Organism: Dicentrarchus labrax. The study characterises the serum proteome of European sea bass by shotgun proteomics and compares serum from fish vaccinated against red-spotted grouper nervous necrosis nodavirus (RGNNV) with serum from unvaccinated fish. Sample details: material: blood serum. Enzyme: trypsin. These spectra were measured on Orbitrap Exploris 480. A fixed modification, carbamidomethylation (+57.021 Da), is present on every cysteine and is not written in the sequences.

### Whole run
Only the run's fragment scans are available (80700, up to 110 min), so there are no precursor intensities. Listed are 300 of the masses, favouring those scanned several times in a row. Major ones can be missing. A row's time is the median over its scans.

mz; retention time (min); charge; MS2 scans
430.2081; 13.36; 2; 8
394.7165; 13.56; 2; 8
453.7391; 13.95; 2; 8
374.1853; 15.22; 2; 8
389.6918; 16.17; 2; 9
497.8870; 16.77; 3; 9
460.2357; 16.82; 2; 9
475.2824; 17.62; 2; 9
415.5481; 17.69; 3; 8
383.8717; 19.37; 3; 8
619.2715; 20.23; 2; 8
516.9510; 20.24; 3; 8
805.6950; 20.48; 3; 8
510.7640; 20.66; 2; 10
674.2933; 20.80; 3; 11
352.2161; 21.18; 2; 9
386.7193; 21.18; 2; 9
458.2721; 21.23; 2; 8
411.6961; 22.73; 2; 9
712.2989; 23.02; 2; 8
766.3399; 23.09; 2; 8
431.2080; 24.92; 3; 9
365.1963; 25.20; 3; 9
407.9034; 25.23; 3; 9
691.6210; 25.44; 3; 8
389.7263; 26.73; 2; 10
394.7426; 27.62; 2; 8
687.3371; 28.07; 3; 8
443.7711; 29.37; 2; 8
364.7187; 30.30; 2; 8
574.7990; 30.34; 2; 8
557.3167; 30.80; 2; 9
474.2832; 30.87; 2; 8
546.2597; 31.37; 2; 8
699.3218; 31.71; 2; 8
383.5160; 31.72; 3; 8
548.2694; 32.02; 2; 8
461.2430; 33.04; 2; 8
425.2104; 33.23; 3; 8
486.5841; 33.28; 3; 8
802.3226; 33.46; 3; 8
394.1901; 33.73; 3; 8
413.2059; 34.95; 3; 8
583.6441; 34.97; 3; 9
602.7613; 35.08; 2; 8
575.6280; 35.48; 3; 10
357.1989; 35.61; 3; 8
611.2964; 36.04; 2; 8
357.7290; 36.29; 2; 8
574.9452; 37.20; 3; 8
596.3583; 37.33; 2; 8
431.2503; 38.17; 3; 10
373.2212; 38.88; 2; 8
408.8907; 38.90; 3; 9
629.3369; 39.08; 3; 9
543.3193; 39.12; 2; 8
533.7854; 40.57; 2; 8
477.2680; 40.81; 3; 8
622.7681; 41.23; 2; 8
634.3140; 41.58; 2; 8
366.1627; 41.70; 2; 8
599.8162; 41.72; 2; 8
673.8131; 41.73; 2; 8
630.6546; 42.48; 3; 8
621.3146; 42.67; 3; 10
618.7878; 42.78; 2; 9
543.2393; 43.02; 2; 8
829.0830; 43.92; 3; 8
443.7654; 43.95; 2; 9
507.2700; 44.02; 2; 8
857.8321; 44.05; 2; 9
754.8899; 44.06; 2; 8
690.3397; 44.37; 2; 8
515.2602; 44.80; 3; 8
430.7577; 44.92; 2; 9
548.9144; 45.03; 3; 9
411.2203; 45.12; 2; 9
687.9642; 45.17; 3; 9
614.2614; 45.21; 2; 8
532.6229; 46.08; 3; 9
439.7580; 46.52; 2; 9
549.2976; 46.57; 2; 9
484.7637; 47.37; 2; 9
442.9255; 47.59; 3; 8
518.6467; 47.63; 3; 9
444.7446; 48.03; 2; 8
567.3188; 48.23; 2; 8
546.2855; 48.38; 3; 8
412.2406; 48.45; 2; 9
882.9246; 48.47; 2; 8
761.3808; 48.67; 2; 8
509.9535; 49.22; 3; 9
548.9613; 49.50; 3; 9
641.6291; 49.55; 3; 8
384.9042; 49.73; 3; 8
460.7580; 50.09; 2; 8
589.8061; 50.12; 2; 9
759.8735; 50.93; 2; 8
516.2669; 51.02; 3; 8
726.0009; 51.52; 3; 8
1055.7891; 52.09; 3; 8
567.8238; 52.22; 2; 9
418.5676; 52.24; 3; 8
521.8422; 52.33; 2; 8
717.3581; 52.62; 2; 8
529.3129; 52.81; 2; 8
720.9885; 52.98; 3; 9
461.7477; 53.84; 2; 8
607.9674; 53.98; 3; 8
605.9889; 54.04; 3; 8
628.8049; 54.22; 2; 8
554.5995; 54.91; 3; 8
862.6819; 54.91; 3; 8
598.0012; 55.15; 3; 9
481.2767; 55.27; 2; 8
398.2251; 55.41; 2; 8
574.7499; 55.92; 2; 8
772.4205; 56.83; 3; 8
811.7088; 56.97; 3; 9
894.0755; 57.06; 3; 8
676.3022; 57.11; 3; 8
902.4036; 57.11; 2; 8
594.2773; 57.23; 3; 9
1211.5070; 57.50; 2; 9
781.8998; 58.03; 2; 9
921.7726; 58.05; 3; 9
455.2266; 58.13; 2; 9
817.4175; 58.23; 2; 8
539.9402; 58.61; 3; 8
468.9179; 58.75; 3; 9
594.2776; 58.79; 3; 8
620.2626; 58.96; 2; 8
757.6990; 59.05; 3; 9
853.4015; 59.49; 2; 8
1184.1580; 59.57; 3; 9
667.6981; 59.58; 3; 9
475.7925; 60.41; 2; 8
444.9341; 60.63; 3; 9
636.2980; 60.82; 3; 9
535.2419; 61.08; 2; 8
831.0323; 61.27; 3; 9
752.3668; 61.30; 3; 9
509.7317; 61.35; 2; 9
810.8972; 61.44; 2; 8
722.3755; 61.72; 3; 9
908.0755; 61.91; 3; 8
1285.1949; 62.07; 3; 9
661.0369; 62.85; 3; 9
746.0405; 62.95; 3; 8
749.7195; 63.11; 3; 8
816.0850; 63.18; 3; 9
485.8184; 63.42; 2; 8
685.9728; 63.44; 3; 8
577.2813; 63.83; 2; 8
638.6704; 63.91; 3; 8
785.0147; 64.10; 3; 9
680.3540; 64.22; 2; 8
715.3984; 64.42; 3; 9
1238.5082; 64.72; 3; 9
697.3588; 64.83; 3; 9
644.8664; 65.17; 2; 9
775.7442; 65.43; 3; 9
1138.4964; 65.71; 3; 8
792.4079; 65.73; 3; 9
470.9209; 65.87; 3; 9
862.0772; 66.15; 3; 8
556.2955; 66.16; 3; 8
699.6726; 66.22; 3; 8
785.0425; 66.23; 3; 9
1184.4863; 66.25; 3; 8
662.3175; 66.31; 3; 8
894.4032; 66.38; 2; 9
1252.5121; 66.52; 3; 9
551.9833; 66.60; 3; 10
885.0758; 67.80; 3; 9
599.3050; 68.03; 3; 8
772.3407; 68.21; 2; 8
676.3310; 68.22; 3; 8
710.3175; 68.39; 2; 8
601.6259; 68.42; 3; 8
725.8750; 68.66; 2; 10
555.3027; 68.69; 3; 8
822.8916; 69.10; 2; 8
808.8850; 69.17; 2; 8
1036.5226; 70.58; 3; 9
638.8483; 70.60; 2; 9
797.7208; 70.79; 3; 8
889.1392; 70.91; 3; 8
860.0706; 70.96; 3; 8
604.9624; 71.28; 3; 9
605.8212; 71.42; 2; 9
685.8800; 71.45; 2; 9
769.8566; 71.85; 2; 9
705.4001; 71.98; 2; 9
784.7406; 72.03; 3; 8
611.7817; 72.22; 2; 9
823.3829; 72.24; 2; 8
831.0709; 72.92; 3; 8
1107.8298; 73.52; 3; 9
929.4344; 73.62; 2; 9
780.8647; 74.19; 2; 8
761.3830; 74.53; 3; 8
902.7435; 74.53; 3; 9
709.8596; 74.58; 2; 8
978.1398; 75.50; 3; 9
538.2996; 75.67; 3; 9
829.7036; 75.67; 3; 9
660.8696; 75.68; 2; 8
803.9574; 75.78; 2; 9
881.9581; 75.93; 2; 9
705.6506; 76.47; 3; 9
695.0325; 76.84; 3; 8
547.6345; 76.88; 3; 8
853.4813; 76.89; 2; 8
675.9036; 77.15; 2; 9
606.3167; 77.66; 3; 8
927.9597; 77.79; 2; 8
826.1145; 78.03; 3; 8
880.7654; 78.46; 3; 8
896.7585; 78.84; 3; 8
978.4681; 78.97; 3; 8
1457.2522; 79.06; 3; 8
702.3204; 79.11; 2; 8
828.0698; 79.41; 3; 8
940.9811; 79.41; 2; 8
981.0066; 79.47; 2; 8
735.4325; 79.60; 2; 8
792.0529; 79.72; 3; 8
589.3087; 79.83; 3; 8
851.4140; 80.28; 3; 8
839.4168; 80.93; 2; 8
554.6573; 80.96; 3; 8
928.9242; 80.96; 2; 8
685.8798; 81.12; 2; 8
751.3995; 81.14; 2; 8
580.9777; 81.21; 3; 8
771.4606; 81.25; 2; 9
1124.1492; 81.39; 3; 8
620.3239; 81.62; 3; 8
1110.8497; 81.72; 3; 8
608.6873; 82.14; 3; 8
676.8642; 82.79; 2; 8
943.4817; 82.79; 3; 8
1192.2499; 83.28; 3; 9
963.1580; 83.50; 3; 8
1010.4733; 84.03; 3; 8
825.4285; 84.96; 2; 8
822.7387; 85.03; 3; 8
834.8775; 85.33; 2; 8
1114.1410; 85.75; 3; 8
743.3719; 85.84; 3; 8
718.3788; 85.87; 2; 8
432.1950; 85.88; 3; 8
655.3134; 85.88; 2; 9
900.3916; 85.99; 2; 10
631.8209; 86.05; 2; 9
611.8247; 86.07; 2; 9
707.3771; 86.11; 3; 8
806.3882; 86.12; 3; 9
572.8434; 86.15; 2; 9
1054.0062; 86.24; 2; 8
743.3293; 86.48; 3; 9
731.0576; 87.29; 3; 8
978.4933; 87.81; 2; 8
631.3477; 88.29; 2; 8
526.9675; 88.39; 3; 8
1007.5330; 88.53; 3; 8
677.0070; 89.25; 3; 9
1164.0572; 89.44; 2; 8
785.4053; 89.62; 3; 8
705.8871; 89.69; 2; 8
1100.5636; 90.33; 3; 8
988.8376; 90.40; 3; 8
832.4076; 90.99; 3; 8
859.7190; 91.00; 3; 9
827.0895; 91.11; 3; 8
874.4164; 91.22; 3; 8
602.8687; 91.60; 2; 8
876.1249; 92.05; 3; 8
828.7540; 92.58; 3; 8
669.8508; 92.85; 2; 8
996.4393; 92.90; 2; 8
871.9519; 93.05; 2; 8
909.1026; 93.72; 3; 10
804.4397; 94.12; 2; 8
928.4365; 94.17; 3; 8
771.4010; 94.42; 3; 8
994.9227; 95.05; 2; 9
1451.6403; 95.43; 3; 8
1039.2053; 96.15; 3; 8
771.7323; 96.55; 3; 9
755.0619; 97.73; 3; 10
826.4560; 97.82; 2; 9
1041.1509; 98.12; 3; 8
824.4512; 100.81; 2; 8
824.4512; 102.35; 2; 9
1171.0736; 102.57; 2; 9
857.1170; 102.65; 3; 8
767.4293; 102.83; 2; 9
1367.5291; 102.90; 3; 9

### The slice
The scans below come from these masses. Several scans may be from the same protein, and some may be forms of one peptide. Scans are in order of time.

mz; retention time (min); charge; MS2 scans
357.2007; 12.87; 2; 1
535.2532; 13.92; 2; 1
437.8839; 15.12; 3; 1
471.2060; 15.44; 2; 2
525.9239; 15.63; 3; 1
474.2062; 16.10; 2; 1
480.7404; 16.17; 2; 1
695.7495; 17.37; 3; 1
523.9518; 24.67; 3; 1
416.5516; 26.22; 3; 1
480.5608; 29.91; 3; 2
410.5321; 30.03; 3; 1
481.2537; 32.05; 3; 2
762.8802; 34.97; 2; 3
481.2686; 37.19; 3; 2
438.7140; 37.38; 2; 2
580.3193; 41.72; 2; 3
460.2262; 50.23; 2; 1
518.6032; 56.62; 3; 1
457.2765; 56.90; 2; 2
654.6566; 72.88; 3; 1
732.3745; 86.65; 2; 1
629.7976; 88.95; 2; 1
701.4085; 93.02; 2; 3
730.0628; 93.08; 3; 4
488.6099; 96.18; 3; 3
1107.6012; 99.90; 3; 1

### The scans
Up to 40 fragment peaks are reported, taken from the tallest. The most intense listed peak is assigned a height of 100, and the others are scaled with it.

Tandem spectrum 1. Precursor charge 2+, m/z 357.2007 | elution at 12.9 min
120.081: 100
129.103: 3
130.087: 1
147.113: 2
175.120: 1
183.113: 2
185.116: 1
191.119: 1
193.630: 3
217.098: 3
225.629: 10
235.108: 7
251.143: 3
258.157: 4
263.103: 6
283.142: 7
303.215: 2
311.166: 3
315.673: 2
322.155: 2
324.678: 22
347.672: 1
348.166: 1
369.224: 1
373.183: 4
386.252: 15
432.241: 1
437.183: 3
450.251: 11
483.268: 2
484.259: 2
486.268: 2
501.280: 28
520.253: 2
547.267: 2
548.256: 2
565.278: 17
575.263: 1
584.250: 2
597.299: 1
Hits:
1) VQGPQGK | fairly confident, 90%
Marked peaks:
ion	m/z
y1	147.113
y5	486.268
y1-18	129.103
y1-17	130.087
y6-17	597.299

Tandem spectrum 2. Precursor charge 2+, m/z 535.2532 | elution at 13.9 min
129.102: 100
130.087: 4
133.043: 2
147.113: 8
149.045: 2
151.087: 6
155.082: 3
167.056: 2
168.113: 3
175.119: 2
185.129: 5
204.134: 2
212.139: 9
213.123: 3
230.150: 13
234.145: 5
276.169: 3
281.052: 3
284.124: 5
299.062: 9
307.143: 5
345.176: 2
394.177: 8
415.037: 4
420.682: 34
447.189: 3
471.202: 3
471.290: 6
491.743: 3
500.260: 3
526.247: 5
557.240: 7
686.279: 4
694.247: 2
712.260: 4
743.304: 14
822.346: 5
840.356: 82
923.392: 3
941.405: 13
Hits:
1) KTPGEYSCK | confident, 99%
Marked peaks:
ion	m/z
y1	147.113
y2	307.143
y3	394.177
y4	557.240
y5	686.279
y6	743.304
y7	840.356
y7(2+)	420.682
y8	941.405
y8(2+)	471.202
b2	230.150
b8	923.392
y1-18	129.102
y1-17	130.087
y7-18	822.346
b2-18	212.139
b2-17	213.123
parent-18(2+)	526.247
internal PG	155.082
internal PGE	284.124
internal PGEY	447.189
internal PGEYSC	694.247
imm(C(cam))	133.043

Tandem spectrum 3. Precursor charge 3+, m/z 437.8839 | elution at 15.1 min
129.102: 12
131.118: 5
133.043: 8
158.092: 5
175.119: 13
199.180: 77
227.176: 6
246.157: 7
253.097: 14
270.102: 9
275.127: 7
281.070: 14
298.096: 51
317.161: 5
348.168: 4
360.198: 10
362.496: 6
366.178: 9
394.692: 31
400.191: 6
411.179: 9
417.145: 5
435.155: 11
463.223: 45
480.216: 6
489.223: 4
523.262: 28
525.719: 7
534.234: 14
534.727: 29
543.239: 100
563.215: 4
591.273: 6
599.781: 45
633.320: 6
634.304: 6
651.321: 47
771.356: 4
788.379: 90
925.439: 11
Hits:
1) LICHHQYNAR | confident, 99%
Marked peaks:
ion	m/z
y1	175.119
y2	246.157
y3	360.198
y4	523.262
y5	651.321
y6	788.379
y6(2+)	394.692
y7	925.439
y7(2+)	463.223
y8(2+)	543.239
y8(3+)	362.496
y9(2+)	599.781
y9(3+)	400.191
b2	227.176
y1-17	158.092
y6-17	771.356
y8-17(2+)	534.727
y9-17(2+)	591.273
a2	199.180
internal CH-28	270.102
internal HH	275.127
internal CH	298.096
internal ICH	411.179
internal CHH	435.155
internal CHHQ	563.215
imm(C(cam))	133.043

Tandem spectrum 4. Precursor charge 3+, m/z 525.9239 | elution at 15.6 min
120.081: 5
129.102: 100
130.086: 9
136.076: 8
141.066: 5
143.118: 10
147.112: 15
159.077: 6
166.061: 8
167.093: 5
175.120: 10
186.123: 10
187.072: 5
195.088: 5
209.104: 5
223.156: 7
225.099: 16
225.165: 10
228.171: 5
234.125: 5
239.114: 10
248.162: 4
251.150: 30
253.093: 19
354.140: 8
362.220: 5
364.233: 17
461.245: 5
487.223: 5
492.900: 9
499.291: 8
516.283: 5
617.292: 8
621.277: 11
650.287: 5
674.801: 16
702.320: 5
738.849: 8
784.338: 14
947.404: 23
Hits:
1) VKDTGKYYCQGTR | confident, 99%
Marked peaks:
ion	m/z
y1	175.120
y4	461.245
y5	621.277
y6	784.338
y7	947.404
y10(2+)	617.292
y11(2+)	674.801
y12(2+)	738.849
y12(3+)	492.900
b2	228.171
imm(Y)	136.076

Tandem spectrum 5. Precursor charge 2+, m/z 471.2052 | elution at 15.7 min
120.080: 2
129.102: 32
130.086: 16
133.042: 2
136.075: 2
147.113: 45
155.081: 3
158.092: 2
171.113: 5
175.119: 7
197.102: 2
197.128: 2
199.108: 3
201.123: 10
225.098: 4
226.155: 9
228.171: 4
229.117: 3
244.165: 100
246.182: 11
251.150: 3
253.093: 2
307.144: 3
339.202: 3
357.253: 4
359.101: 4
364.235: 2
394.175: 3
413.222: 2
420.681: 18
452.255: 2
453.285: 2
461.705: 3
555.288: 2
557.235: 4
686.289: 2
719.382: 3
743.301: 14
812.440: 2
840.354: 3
Against scan 2, the neutral mass is about 128.10 Da lighter. Recurring here: that scan's y1, y2, y3, y4, y5, y6, y7 and y7(2+).
Hits:
1) TPGEYSCK | confident, 99%
Marked peaks:
ion	m/z
y1	147.113
y2	307.144
y3	394.175
y4	557.235
y5	686.289
y6	743.301
y7	840.354
y7(2+)	420.681
b2	199.108
y1-18	129.102
y1-17	130.086
a2	171.113
imm(C(cam))	133.042
imm(Y)	136.075

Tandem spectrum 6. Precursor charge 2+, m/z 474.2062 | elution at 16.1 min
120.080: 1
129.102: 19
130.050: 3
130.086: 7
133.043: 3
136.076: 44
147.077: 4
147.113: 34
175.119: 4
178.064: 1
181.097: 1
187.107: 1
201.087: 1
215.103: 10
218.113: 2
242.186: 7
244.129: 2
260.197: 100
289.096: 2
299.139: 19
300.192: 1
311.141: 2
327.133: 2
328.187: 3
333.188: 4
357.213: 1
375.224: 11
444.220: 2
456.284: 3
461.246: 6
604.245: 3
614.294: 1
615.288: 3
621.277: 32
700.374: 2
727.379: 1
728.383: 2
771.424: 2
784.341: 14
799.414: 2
Relative to scan 4, this peptide measures about 628.35 Da lighter. Shared peaks include scan 4's y1, y4, y5 and y6.
Hits:
1) YYCQGTR | confident, 99%
Marked peaks:
ion	m/z
y1	175.119
y3	333.188
y4	461.246
y5	621.277
y5(2+)	311.141
y6	784.341
b2	327.133
y4-17	444.220
y5-17	604.245
a2	299.139
imm(C(cam))	133.043
imm(Y)	136.076

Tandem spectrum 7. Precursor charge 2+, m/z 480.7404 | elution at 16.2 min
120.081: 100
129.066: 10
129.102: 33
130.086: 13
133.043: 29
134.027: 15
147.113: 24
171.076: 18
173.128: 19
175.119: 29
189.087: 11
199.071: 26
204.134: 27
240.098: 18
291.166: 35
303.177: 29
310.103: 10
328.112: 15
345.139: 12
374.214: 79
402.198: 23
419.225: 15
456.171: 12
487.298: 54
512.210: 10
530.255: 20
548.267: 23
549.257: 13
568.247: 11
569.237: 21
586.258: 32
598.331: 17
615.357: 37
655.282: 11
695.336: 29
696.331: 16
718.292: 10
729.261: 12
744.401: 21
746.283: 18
Hits:
1) ESEQLAQR | confident, 99%
Marked peaks:
ion	m/z
y1	175.119
y2	303.177
y3	374.214
y4	487.298
y5	615.357
y6	744.401
y5-17	598.331
b2-18	199.071
b3-18	328.112
b4-18	456.171
a2	189.087
internal SEQ	345.139
Probable second peptide in the scan: QRENGCFEQSGK [z=3] - y1 147.113, y2 204.134, y3 291.166, y4 419.225, y5 548.267, y6 695.336

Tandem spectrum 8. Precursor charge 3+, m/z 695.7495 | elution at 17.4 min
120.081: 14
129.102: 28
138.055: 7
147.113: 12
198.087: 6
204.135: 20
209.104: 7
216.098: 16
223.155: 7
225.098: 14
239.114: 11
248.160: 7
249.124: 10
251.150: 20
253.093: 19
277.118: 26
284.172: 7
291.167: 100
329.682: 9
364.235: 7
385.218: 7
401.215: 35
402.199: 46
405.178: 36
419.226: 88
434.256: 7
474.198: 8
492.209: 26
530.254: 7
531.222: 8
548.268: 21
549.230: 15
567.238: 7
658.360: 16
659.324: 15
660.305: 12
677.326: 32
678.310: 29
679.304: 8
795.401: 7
Hits: none found

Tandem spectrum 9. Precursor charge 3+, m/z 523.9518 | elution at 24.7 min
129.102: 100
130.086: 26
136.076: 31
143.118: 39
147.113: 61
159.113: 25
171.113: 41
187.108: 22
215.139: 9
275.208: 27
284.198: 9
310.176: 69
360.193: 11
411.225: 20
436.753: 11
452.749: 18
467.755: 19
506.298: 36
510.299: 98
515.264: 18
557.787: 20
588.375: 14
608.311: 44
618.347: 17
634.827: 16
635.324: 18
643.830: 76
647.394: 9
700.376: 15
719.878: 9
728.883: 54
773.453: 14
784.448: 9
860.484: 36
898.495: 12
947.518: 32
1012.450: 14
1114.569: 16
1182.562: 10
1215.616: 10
Hits:
1) LGIATSENHCLVKK | confident, 99%
Marked peaks:
ion	m/z
y1	147.113
y2	275.208
y5	647.394
y6	784.448
y7	898.495
y9	1114.569
y9(2+)	557.787
y10	1215.616
y10(2+)	608.311
y11(2+)	643.830
y12(2+)	700.376
y13(2+)	728.883
b2	171.113
b3	284.198
y1-18	129.102
y1-17	130.086
y11-18(2+)	634.827
y13-18(2+)	719.878
a2	143.118
y11-18(2+)+i	635.324

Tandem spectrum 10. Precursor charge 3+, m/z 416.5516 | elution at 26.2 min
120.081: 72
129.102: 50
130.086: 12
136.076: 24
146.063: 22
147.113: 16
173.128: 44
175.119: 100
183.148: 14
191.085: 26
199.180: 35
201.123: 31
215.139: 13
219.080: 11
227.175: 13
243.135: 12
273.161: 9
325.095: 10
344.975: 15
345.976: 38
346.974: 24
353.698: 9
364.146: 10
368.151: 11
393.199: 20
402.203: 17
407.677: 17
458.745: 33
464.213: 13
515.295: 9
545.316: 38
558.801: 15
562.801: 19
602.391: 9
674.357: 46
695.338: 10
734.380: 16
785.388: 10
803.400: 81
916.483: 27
Hits:
1) MSLIEEGGQKR | confident, 99%
Marked peaks:
ion	m/z
y1	175.119
y5	545.316
y5(2+)	273.161
y6	674.357
y7	803.400
y7(2+)	402.203
y8	916.483
y8(2+)	458.745
y10(2+)	558.801
b2	219.080
y7-18	785.388
y7-18(2+)	393.199
a2	191.085
internal SL-28	173.128
internal LI-28	199.180
internal SL	201.123
internal IE-28	215.139
internal LI	227.175
internal IE	243.135

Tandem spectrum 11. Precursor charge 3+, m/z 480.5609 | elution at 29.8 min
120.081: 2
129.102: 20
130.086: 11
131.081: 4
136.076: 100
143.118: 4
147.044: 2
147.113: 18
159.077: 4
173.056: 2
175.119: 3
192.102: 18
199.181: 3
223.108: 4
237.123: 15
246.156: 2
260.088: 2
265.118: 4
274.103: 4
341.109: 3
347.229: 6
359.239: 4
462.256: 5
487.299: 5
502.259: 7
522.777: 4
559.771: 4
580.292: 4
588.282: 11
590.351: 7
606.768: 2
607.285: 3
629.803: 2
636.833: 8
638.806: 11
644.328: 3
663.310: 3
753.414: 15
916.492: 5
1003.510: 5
Hits:
1) YTGDSYYKDSLK | confident, 99%
Marked peaks:
ion	m/z
y1	147.113
y3	347.229
y4	462.256
y5	590.351
y6	753.414
y8	1003.510
y8(2+)	502.259
y9(2+)	559.771
y10(2+)	588.282
y11(2+)	638.806
b2	265.118
y1-18	129.102
y1-17	130.086
y11-18(2+)	629.803
a2	237.123
internal TG-28	131.081
internal TG	159.077
internal GD	173.056
internal GDS	260.088
internal TGD	274.103
imm(Y)	136.076

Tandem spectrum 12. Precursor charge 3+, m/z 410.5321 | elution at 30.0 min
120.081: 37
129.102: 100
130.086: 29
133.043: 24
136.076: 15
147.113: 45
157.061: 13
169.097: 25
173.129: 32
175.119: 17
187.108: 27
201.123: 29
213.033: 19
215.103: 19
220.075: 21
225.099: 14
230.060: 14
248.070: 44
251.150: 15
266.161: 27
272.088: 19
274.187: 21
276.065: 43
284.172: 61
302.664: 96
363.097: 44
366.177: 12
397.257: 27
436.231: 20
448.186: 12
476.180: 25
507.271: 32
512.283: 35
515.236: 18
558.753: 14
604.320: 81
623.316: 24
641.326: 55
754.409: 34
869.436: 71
Hits:
1) LSCDIEDIHK | confident, 99%
Marked peaks:
ion	m/z
y1	147.113
y2	284.172
y3	397.257
y4	512.283
y5	641.326
y6	754.409
y7	869.436
y8(2+)	515.236
y9(2+)	558.753
b2	201.123
b4	476.180
y1-18	129.102
y1-17	130.086
y2-18	266.161
y5-18	623.316
a2	173.129
a4	448.186
internal SCD	363.097
internal DIH	366.177
imm(C(cam))	133.043

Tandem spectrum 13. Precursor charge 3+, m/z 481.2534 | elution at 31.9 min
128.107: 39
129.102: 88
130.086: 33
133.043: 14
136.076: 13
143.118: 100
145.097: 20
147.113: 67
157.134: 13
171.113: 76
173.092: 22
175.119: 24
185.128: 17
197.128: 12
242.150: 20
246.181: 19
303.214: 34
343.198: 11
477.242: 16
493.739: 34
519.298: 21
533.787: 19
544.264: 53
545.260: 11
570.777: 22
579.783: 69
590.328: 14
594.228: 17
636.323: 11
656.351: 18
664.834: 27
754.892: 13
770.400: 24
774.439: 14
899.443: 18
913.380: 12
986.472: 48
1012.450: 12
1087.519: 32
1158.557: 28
Compared with scan 9, the neutral mass is about 128.10 Da lighter. Shared peaks include that scan's b2 and y1. Moved by the same mass, divided by the ion's charge: that scan's y5 to 519.298 (y4 here), y6 to 656.351 (y5 here), y7 to 770.400 (y6 here), y9 to 986.472 (y8 here), y9(2+) to 493.739 (y8(2+) here).
Hits:
1) LGIATSENHCLVK | confident, 99%
Marked peaks:
ion	m/z
y1	147.113
y2	246.181
y4	519.298
y5	656.351
y6	770.400
y7	899.443
y8	986.472
y8(2+)	493.739
y9	1087.519
y9(2+)	544.264
y10	1158.557
y10(2+)	579.783
y11(2+)	636.323
y12(2+)	664.834
b2	171.113
y1-18	129.102
y1-17	130.086
y10-18(2+)	570.777
a2	143.118
internal AT-28	145.097
internal IA-28	157.134
internal AT	173.092
internal IA	185.128
internal GIA	242.150
internal GIAT	343.198
imm(C(cam))	133.043

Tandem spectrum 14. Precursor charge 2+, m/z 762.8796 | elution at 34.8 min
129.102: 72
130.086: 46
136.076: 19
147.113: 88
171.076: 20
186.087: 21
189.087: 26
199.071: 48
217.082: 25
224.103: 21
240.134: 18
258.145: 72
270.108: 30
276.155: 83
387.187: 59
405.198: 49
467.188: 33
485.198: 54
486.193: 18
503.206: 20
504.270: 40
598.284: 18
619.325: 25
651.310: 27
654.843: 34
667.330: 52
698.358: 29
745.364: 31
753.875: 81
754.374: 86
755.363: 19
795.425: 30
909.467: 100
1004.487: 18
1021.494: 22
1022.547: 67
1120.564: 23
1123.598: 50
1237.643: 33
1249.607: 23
Hits: unknown

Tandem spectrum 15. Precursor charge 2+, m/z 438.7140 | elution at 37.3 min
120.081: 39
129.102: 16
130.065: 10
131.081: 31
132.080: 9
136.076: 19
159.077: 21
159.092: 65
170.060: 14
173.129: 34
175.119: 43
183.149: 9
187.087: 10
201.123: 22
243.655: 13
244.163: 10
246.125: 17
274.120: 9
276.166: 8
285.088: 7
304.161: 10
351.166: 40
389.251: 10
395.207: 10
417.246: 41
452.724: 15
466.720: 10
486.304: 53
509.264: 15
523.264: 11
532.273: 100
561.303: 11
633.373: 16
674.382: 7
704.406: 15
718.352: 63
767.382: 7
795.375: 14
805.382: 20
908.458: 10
Hits:
1) ASWDIER | confident, 99%
Marked peaks:
ion	m/z
y1	175.119
y2	304.161
y3	417.246
y4	532.273
y5	718.352
y6	805.382
b2	159.077
y5-17(2+)	351.166
a2	131.081
internal SW-28	246.125
internal SW	274.120
imm(W)	159.092

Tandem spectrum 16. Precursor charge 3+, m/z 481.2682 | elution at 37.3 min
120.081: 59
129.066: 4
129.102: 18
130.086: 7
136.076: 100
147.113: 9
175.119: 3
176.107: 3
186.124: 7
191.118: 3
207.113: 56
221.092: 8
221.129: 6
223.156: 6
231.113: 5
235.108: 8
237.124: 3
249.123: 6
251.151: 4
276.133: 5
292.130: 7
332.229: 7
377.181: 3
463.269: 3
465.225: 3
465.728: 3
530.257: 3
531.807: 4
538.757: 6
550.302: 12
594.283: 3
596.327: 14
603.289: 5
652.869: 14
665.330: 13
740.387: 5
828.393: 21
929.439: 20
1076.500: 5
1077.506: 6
Hits:
1) HLEIVYEINRR | fairly confident, 90%
Marked peaks:
ion	m/z
y1	175.119
y8(2+)	531.807
y9(2+)	596.327
y10(2+)	652.869
b2	251.151
a2	223.156
imm(Y)	136.076

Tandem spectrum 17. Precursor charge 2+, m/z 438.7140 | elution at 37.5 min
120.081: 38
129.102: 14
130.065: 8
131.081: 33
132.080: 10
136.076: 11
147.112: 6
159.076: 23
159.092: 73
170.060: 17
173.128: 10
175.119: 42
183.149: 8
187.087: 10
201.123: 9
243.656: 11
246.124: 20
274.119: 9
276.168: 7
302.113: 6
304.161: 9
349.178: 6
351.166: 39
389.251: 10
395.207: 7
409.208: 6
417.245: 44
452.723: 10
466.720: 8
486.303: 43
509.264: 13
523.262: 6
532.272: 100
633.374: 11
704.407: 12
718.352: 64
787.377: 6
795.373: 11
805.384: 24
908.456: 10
The same precursor as scan 15 and at about the same time. Recurring here: that scan's b2, y1, y2, y3, y4, y5 and y6.
Hits:
1) ASWDIER | confident, 98%
Marked peaks:
ion	m/z
y1	175.119
y2	304.161
y3	417.245
y4	532.272
y5	718.352
y6	805.384
b2	159.076
y5-17(2+)	351.166
y6-18	787.377
a2	131.081
internal SW-28	246.124
internal SW	274.119
internal WD	302.113
imm(W)	159.092

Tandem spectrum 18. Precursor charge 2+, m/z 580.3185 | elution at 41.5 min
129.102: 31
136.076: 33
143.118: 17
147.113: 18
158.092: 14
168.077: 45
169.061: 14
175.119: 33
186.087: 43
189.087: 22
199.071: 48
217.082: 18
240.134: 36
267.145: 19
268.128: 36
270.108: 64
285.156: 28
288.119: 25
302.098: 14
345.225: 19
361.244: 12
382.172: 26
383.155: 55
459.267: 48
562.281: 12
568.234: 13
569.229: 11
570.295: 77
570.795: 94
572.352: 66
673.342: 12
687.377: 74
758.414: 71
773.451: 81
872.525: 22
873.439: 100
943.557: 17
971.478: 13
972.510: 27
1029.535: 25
Hits:
1) DTAVGNIQTLK | confident, 99%
Marked peaks:
ion	m/z
y1	147.113
y3	361.244
y7	773.451
y8	872.525
y9	943.557
b2	217.082
b3	288.119
y1-18	129.102
b2-18	199.071
b3-18	270.108
a2	189.087
Probable second peptide in the scan: QGVDADINGLR [z=2] - y1 175.119, b2 186.087, b3 285.156, y3 345.225, y4 459.267, y5 572.352, y6 687.377, y7 758.414, y8 873.439, y9 972.510, y10 1029.535

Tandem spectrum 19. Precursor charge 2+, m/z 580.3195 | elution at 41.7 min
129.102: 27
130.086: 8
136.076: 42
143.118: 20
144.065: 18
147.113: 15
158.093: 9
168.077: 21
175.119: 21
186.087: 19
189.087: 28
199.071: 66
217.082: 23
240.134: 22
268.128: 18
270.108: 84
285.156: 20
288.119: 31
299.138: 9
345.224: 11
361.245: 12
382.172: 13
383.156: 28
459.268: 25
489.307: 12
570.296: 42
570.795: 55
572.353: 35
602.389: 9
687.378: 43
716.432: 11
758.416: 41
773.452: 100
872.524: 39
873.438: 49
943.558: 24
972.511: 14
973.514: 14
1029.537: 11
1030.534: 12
The same precursor as scan 18 and at about the same time. Recurring here: scan 18's b2, b3, y1, y3, y7, y8 and y9.
Hits:
1) DTAVGNIQTLK | confident, 99%
Marked peaks:
ion	m/z
y1	147.113
y3	361.245
y4	489.307
y5	602.389
y6	716.432
y7	773.452
y8	872.524
y9	943.558
b2	217.082
b3	288.119
y1-18	129.102
y1-17	130.086
b2-18	199.071
b3-18	270.108
a2	189.087
Probable second peptide in the scan: QGVDADINGLR [z=2] - y1 175.119, b2 186.087, b3 285.156, y3 345.224, y4 459.268, y5 572.353, y6 687.378, y7 758.416, y8 873.438, y9 972.511, y10 1029.537

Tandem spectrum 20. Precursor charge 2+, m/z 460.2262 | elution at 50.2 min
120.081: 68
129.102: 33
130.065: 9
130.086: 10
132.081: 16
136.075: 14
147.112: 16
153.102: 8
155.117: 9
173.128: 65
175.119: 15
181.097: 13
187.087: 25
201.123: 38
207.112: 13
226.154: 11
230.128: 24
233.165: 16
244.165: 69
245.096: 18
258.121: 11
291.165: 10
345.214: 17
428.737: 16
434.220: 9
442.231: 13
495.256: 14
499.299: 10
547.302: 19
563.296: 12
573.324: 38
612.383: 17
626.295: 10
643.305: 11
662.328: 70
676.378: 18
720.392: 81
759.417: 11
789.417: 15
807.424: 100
Hits:
1) AWDICVR | fairly confident, 90%
Marked peaks:
ion	m/z
y1	175.119
y3	434.220
y4	547.302
y5	662.328
b2	258.121
a2	230.128

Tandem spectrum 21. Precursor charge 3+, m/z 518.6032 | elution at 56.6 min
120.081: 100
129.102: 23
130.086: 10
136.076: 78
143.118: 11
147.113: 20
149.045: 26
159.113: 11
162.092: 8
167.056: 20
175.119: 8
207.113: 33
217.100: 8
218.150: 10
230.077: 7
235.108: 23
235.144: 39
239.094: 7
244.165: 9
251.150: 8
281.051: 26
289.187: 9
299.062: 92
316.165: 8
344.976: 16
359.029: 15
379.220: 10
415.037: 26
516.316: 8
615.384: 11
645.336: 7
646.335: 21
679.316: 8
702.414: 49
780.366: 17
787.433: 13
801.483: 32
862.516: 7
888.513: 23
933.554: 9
Hits:
1) YVNDEAFIRDIAK | fairly confident, 90%
Marked peaks:
ion	m/z
y1	147.113
y2	218.150
y7	862.516
y8	933.554
y11(2+)	646.335
y1-18	129.102
y1-17	130.086
a2	235.144
imm(F)	120.081
imm(Y)	136.076
Probable second peptide in the scan: FSVSVNIAAK [z=2] - b2 235.108, y3 289.187, y5 516.316, y6 615.384, y7 702.414, y8 801.483, y9 888.513

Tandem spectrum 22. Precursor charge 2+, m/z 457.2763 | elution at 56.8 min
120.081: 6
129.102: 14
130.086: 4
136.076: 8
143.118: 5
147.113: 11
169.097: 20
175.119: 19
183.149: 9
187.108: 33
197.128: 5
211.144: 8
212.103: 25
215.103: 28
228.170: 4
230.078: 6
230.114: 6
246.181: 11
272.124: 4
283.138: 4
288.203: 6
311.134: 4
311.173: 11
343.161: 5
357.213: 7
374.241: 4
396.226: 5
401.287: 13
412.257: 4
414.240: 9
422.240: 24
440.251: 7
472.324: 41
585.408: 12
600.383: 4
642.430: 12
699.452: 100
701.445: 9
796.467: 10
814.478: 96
Hits:
1) VDGGLALLR | confident, 99%
Marked peaks:
ion	m/z
y1	175.119
y2	288.203
y3	401.287
y4	472.324
y5	585.408
y6	642.430
y7	699.452
y8	814.478
b2	215.103
b3	272.124
y8-18	796.467
b4-18	311.134
a2	187.108
internal DGG	230.078
internal DGGL	343.161

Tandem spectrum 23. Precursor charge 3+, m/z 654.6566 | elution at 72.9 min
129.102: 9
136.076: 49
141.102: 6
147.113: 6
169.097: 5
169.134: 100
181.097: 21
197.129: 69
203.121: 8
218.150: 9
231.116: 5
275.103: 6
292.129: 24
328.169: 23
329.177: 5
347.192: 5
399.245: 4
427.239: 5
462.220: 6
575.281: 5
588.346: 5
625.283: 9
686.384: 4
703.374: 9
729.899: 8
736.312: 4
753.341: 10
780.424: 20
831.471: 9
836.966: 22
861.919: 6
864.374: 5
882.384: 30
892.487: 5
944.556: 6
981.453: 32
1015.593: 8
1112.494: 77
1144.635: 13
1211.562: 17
Hits:
1) APAPPVYYFFYKDNNR | tentative, 60%
2) something unlisted | tentative, 40%
Marked peaks:
ion	m/z
y13(2+)	861.919
b2	169.097
y9-17(2+)	625.283
a2	141.102
imm(Y)	136.076
Probable second peptide in the scan: YQITSNIEALKDSIVNR [z=3] - b2 292.129, y5 588.346, y6 703.374, y7 831.471, y8 944.556, y9 1015.593, y10 1144.635

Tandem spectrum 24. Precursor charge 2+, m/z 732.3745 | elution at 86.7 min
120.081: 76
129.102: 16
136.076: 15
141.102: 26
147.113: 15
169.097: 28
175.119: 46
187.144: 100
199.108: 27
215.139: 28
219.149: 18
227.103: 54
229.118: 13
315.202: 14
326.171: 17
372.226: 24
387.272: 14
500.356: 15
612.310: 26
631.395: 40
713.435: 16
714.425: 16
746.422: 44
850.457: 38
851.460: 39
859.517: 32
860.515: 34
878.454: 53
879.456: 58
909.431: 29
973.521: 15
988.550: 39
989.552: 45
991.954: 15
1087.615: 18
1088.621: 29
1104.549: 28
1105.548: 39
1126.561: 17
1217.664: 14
Hits:
1) APAPPVYYFFYK at M+1 | leaning, 65%
2) something unlisted | doubtful, 35%
Marked peaks:
ion	m/z
y1	147.113
y8	1126.561
y9(2+)	612.310
b2	169.097
y1-18	129.102
a2	141.102
imm(F)	120.081
imm(Y)	136.076

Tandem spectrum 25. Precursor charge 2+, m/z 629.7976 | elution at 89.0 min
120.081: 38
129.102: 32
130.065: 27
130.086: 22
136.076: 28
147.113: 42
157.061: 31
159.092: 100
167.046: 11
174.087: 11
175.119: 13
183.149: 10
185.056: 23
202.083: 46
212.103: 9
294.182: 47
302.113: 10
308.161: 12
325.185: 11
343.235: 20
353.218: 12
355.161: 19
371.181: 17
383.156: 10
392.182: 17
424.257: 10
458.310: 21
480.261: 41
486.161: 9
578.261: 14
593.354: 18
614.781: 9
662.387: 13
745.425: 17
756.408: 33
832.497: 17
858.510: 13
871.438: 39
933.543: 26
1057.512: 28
Hits:
1) SNWDYLWFK | confident, 99%
Marked peaks:
ion	m/z
y1	147.113
y2	294.182
y3	480.261
y5	756.408
y6	871.438
y7	1057.512
b2	202.083
y1-18	129.102
y1-17	130.086
b2-17	185.056
b4-17	486.161
a2	174.087
internal WD	302.113
internal DYL	392.182
internal WDYL	578.261
imm(F)	120.081
imm(Y)	136.076
imm(W)	159.092

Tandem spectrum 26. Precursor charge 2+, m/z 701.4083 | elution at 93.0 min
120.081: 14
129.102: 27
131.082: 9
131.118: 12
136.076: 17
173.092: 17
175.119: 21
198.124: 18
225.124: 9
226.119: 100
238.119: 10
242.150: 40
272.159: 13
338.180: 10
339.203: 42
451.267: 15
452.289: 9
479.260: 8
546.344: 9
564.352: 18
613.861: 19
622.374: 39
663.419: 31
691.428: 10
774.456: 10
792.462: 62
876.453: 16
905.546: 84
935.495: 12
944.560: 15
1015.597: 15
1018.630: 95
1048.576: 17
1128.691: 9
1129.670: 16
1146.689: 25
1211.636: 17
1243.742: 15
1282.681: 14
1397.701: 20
Hits:
1) GTPQLLEVILYR | confident, 99%
Marked peaks:
ion	m/z
y1	175.119
y2	338.180
y3	451.267
y4	564.352
y5	663.419
y6	792.462
y7	905.546
y8	1018.630
y9	1146.689
y10	1243.742
y10(2+)	622.374
y4-18	546.344
y6-18	774.456
y9-17	1129.670
y10-17(2+)	613.861
b3-18	238.119
b5-18	479.260
a2	131.082
internal PQ-28	198.124
internal PQ	226.119
internal QL	242.150
internal PQL	339.203
internal PQLL	452.289
imm(Y)	136.076

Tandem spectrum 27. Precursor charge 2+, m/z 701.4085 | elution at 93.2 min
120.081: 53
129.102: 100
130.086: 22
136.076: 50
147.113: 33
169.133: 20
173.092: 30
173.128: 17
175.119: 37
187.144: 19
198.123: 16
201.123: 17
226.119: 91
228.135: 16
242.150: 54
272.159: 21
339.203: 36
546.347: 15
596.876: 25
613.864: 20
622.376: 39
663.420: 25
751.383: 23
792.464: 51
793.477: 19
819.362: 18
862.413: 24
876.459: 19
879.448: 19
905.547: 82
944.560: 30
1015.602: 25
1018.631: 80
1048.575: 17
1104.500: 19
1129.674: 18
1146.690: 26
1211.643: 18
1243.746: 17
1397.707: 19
The same precursor as scan 26 and at about the same time. Recurring here: scan 26's y1, y5, y6, y7, y8, y9, y10 and y10(2+).
Hits:
1) GTPQLLEVILYR | confident, 99%
Marked peaks:
ion	m/z
y1	175.119
y5	663.420
y6	792.464
y7	905.547
y8	1018.631
y9	1146.690
y10	1243.746
y10(2+)	622.376
y9-17	1129.674
y10-17(2+)	613.864
a3	228.135
internal PQL	339.203
imm(Y)	136.076

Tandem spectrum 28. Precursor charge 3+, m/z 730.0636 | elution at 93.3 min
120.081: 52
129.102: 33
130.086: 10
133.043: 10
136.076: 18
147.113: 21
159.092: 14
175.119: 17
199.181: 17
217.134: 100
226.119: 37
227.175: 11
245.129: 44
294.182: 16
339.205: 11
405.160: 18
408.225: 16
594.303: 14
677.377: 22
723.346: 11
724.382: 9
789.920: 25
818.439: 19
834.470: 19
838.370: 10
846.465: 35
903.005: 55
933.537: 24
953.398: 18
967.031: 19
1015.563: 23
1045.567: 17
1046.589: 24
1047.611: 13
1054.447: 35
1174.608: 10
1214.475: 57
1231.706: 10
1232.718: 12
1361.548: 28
Hits:
1) GTPQLLEVILYRDGVEVMR | fairly confident, 90%
Marked peaks:
ion	m/z
y1	175.119
y13(2+)	789.920
y14(2+)	846.465
y15(2+)	903.005
y16(2+)	967.031
y17(2+)	1015.563
y17(3+)	677.377
b9-18	933.537
b10-17	1047.611
parent-17(3+)	724.382
internal PQL	339.205
imm(Y)	136.076

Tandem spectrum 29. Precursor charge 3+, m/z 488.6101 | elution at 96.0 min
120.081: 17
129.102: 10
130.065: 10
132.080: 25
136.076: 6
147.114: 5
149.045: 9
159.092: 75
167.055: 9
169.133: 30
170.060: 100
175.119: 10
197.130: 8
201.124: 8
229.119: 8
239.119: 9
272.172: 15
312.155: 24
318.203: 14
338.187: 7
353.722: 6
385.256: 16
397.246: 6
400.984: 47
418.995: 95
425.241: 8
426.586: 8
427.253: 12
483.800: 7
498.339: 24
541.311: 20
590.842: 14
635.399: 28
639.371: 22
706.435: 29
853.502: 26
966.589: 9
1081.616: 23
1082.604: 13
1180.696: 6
Hits:
1) WPVDLFAHLLPR | confident, 99%
Marked peaks:
ion	m/z
y1	175.119
y2	272.172
y3	385.256
y4	498.339
y5	635.399
y5(2+)	318.203
y6	706.435
y6(2+)	353.722
y7	853.502
y7(2+)	427.253
y8	966.589
y8(2+)	483.800
y9	1081.616
y9(2+)	541.311
y10(2+)	590.842
y11(2+)	639.371
y11(3+)	426.586
internal PV-28	169.133
internal PV	197.130
internal DL-28	201.124
internal DL	229.119
internal PVD	312.155
internal PVDL	425.241
imm(F)	120.081
imm(W)	159.092

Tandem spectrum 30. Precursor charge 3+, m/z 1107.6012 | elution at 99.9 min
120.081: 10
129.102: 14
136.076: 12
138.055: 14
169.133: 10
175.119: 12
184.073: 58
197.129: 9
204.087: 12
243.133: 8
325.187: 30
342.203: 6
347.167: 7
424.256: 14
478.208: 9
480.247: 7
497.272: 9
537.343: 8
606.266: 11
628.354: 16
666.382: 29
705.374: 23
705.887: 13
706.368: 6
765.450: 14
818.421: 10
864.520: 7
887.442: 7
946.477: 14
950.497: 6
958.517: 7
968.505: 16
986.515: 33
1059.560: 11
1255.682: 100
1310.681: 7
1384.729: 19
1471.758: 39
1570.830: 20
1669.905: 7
Hits:
1) QTVSVISDGVPVQVLEVVSEPVLQIVQMGDR | confident, 99%
Marked peaks:
ion	m/z
y1	175.119
y3	347.167
y4	478.208
y5	606.266
y7	818.421
y8	946.477
y9	1059.560
y11	1255.682
y12	1384.729
y13	1471.758
y14	1570.830
y15	1669.905
b9	887.442
b10	986.515
b13	1310.681
b5-18	497.272
b10-18	968.505
a10	958.517
internal VP-28	169.133
internal VP	197.129
internal LE	243.133
internal PVQ	325.187
internal VLE	342.203
internal VPVQ	424.256
internal PVQVL	537.343
internal PVQVLE	666.382

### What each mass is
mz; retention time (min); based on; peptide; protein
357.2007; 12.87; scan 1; VQGPQGK; Ig-like domain-containing protein (A0A8C4GG68)
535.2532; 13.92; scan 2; KTPGEYSCK; Ig-like domain-containing protein (A0A8C4GG68)
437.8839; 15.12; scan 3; LICHHQYNAR; Ig-like domain-containing protein (A0A8C4GG68)
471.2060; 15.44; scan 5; TPGEYSCK; Ig-like domain-containing protein (A0A8C4GG68)
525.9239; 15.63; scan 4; VKDTGKYYCQGTR; Ig-like domain-containing protein (A0A8C4GG68)
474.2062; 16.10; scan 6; YYCQGTR; Ig-like domain-containing protein (A0A8C4GG68)
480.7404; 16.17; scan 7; ESEQLAQR; Ig-like domain-containing protein (A0A8C4GG68)
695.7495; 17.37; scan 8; not assigned; -
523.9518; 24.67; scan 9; LGIATSENHCLVKK; Ig-like domain-containing protein (A0A8C4GG68)
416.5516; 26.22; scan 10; MSLIEEGGQKR; Alpha-1,4 glucan phosphorylase (A0A8C4DXV1)
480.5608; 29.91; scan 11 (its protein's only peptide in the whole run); YTGDSYYKDSLK; Ig-like domain-containing protein (A0A8P4GDD3) (rests on one peptide)
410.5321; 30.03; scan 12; LSCDIEDIHK; Ig-like domain-containing protein (A0A8C4GG68)
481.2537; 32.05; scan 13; LGIATSENHCLVK; Ig-like domain-containing protein (A0A8C4GG68)
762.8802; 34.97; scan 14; not assigned; -
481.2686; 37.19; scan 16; HLEIVYEINRR; Alpha-1,4 glucan phosphorylase (A0A8C4DXV1)
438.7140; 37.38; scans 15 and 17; ASWDIER; Ig-like domain-containing protein (A0A8C4GG68)
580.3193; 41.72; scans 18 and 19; DTAVGNIQTLK; Ig-like domain-containing protein (A0A8C4GG68)
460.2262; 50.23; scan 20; AWDICVR; Alpha-1,4 glucan phosphorylase (A0A8C4DXV1)
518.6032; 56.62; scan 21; YVNDEAFIRDIAK; Alpha-1,4 glucan phosphorylase (A0A8C4DXV1)
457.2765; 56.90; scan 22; VDGGLALLR; Ig-like domain-containing protein (A0A8C4GG68)
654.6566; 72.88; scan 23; APAPPVYYFFYKDNNR (uncertain); Ig-like domain-containing protein (A0A8C4GG68), if the peptide is right
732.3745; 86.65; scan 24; APAPPVYYFFYK at M+1 (uncertain); Ig-like domain-containing protein (A0A8C4GG68), if the peptide is right
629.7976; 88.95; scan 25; SNWDYLWFK; Ig-like domain-containing protein (A0A8C4GG68)
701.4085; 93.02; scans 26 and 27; GTPQLLEVILYR; Ig-like domain-containing protein (A0A8C4GG68)
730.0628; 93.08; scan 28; GTPQLLEVILYRDGVEVMR; Ig-like domain-containing protein (A0A8C4GG68)
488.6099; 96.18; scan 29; WPVDLFAHLLPR; Alpha-1,4 glucan phosphorylase (A0A8C4DXV1)
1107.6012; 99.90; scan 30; QTVSVISDGVPVQVLEVVSEPVLQIVQMGDR; Ig-like domain-containing protein (A0A8C4GG68)

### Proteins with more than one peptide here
- Scans 1, 2, 3, 4, 5, 6, 7, 9, 12, 13, 15, 17, 18, 19, 22, 25, 26, 27, 28 and 30: 17 peptides of Ig-like domain-containing protein (LOC127363025, A0A8C4GG68). These scans cover residues 48-74, 85-108, 116-124, 144-162, 187-224, 232-241, 258-279 and 299-305 of its 388 residues. Scans 23 and 24 may belong here too.
- Scans 10, 16, 20, 21 and 29: 5 peptides of Alpha-1,4 glucan phosphorylase (A0A8C4DXV1). These scans cover residues 369-375, 392-414, 433-443 and 529-541 of its 846 residues.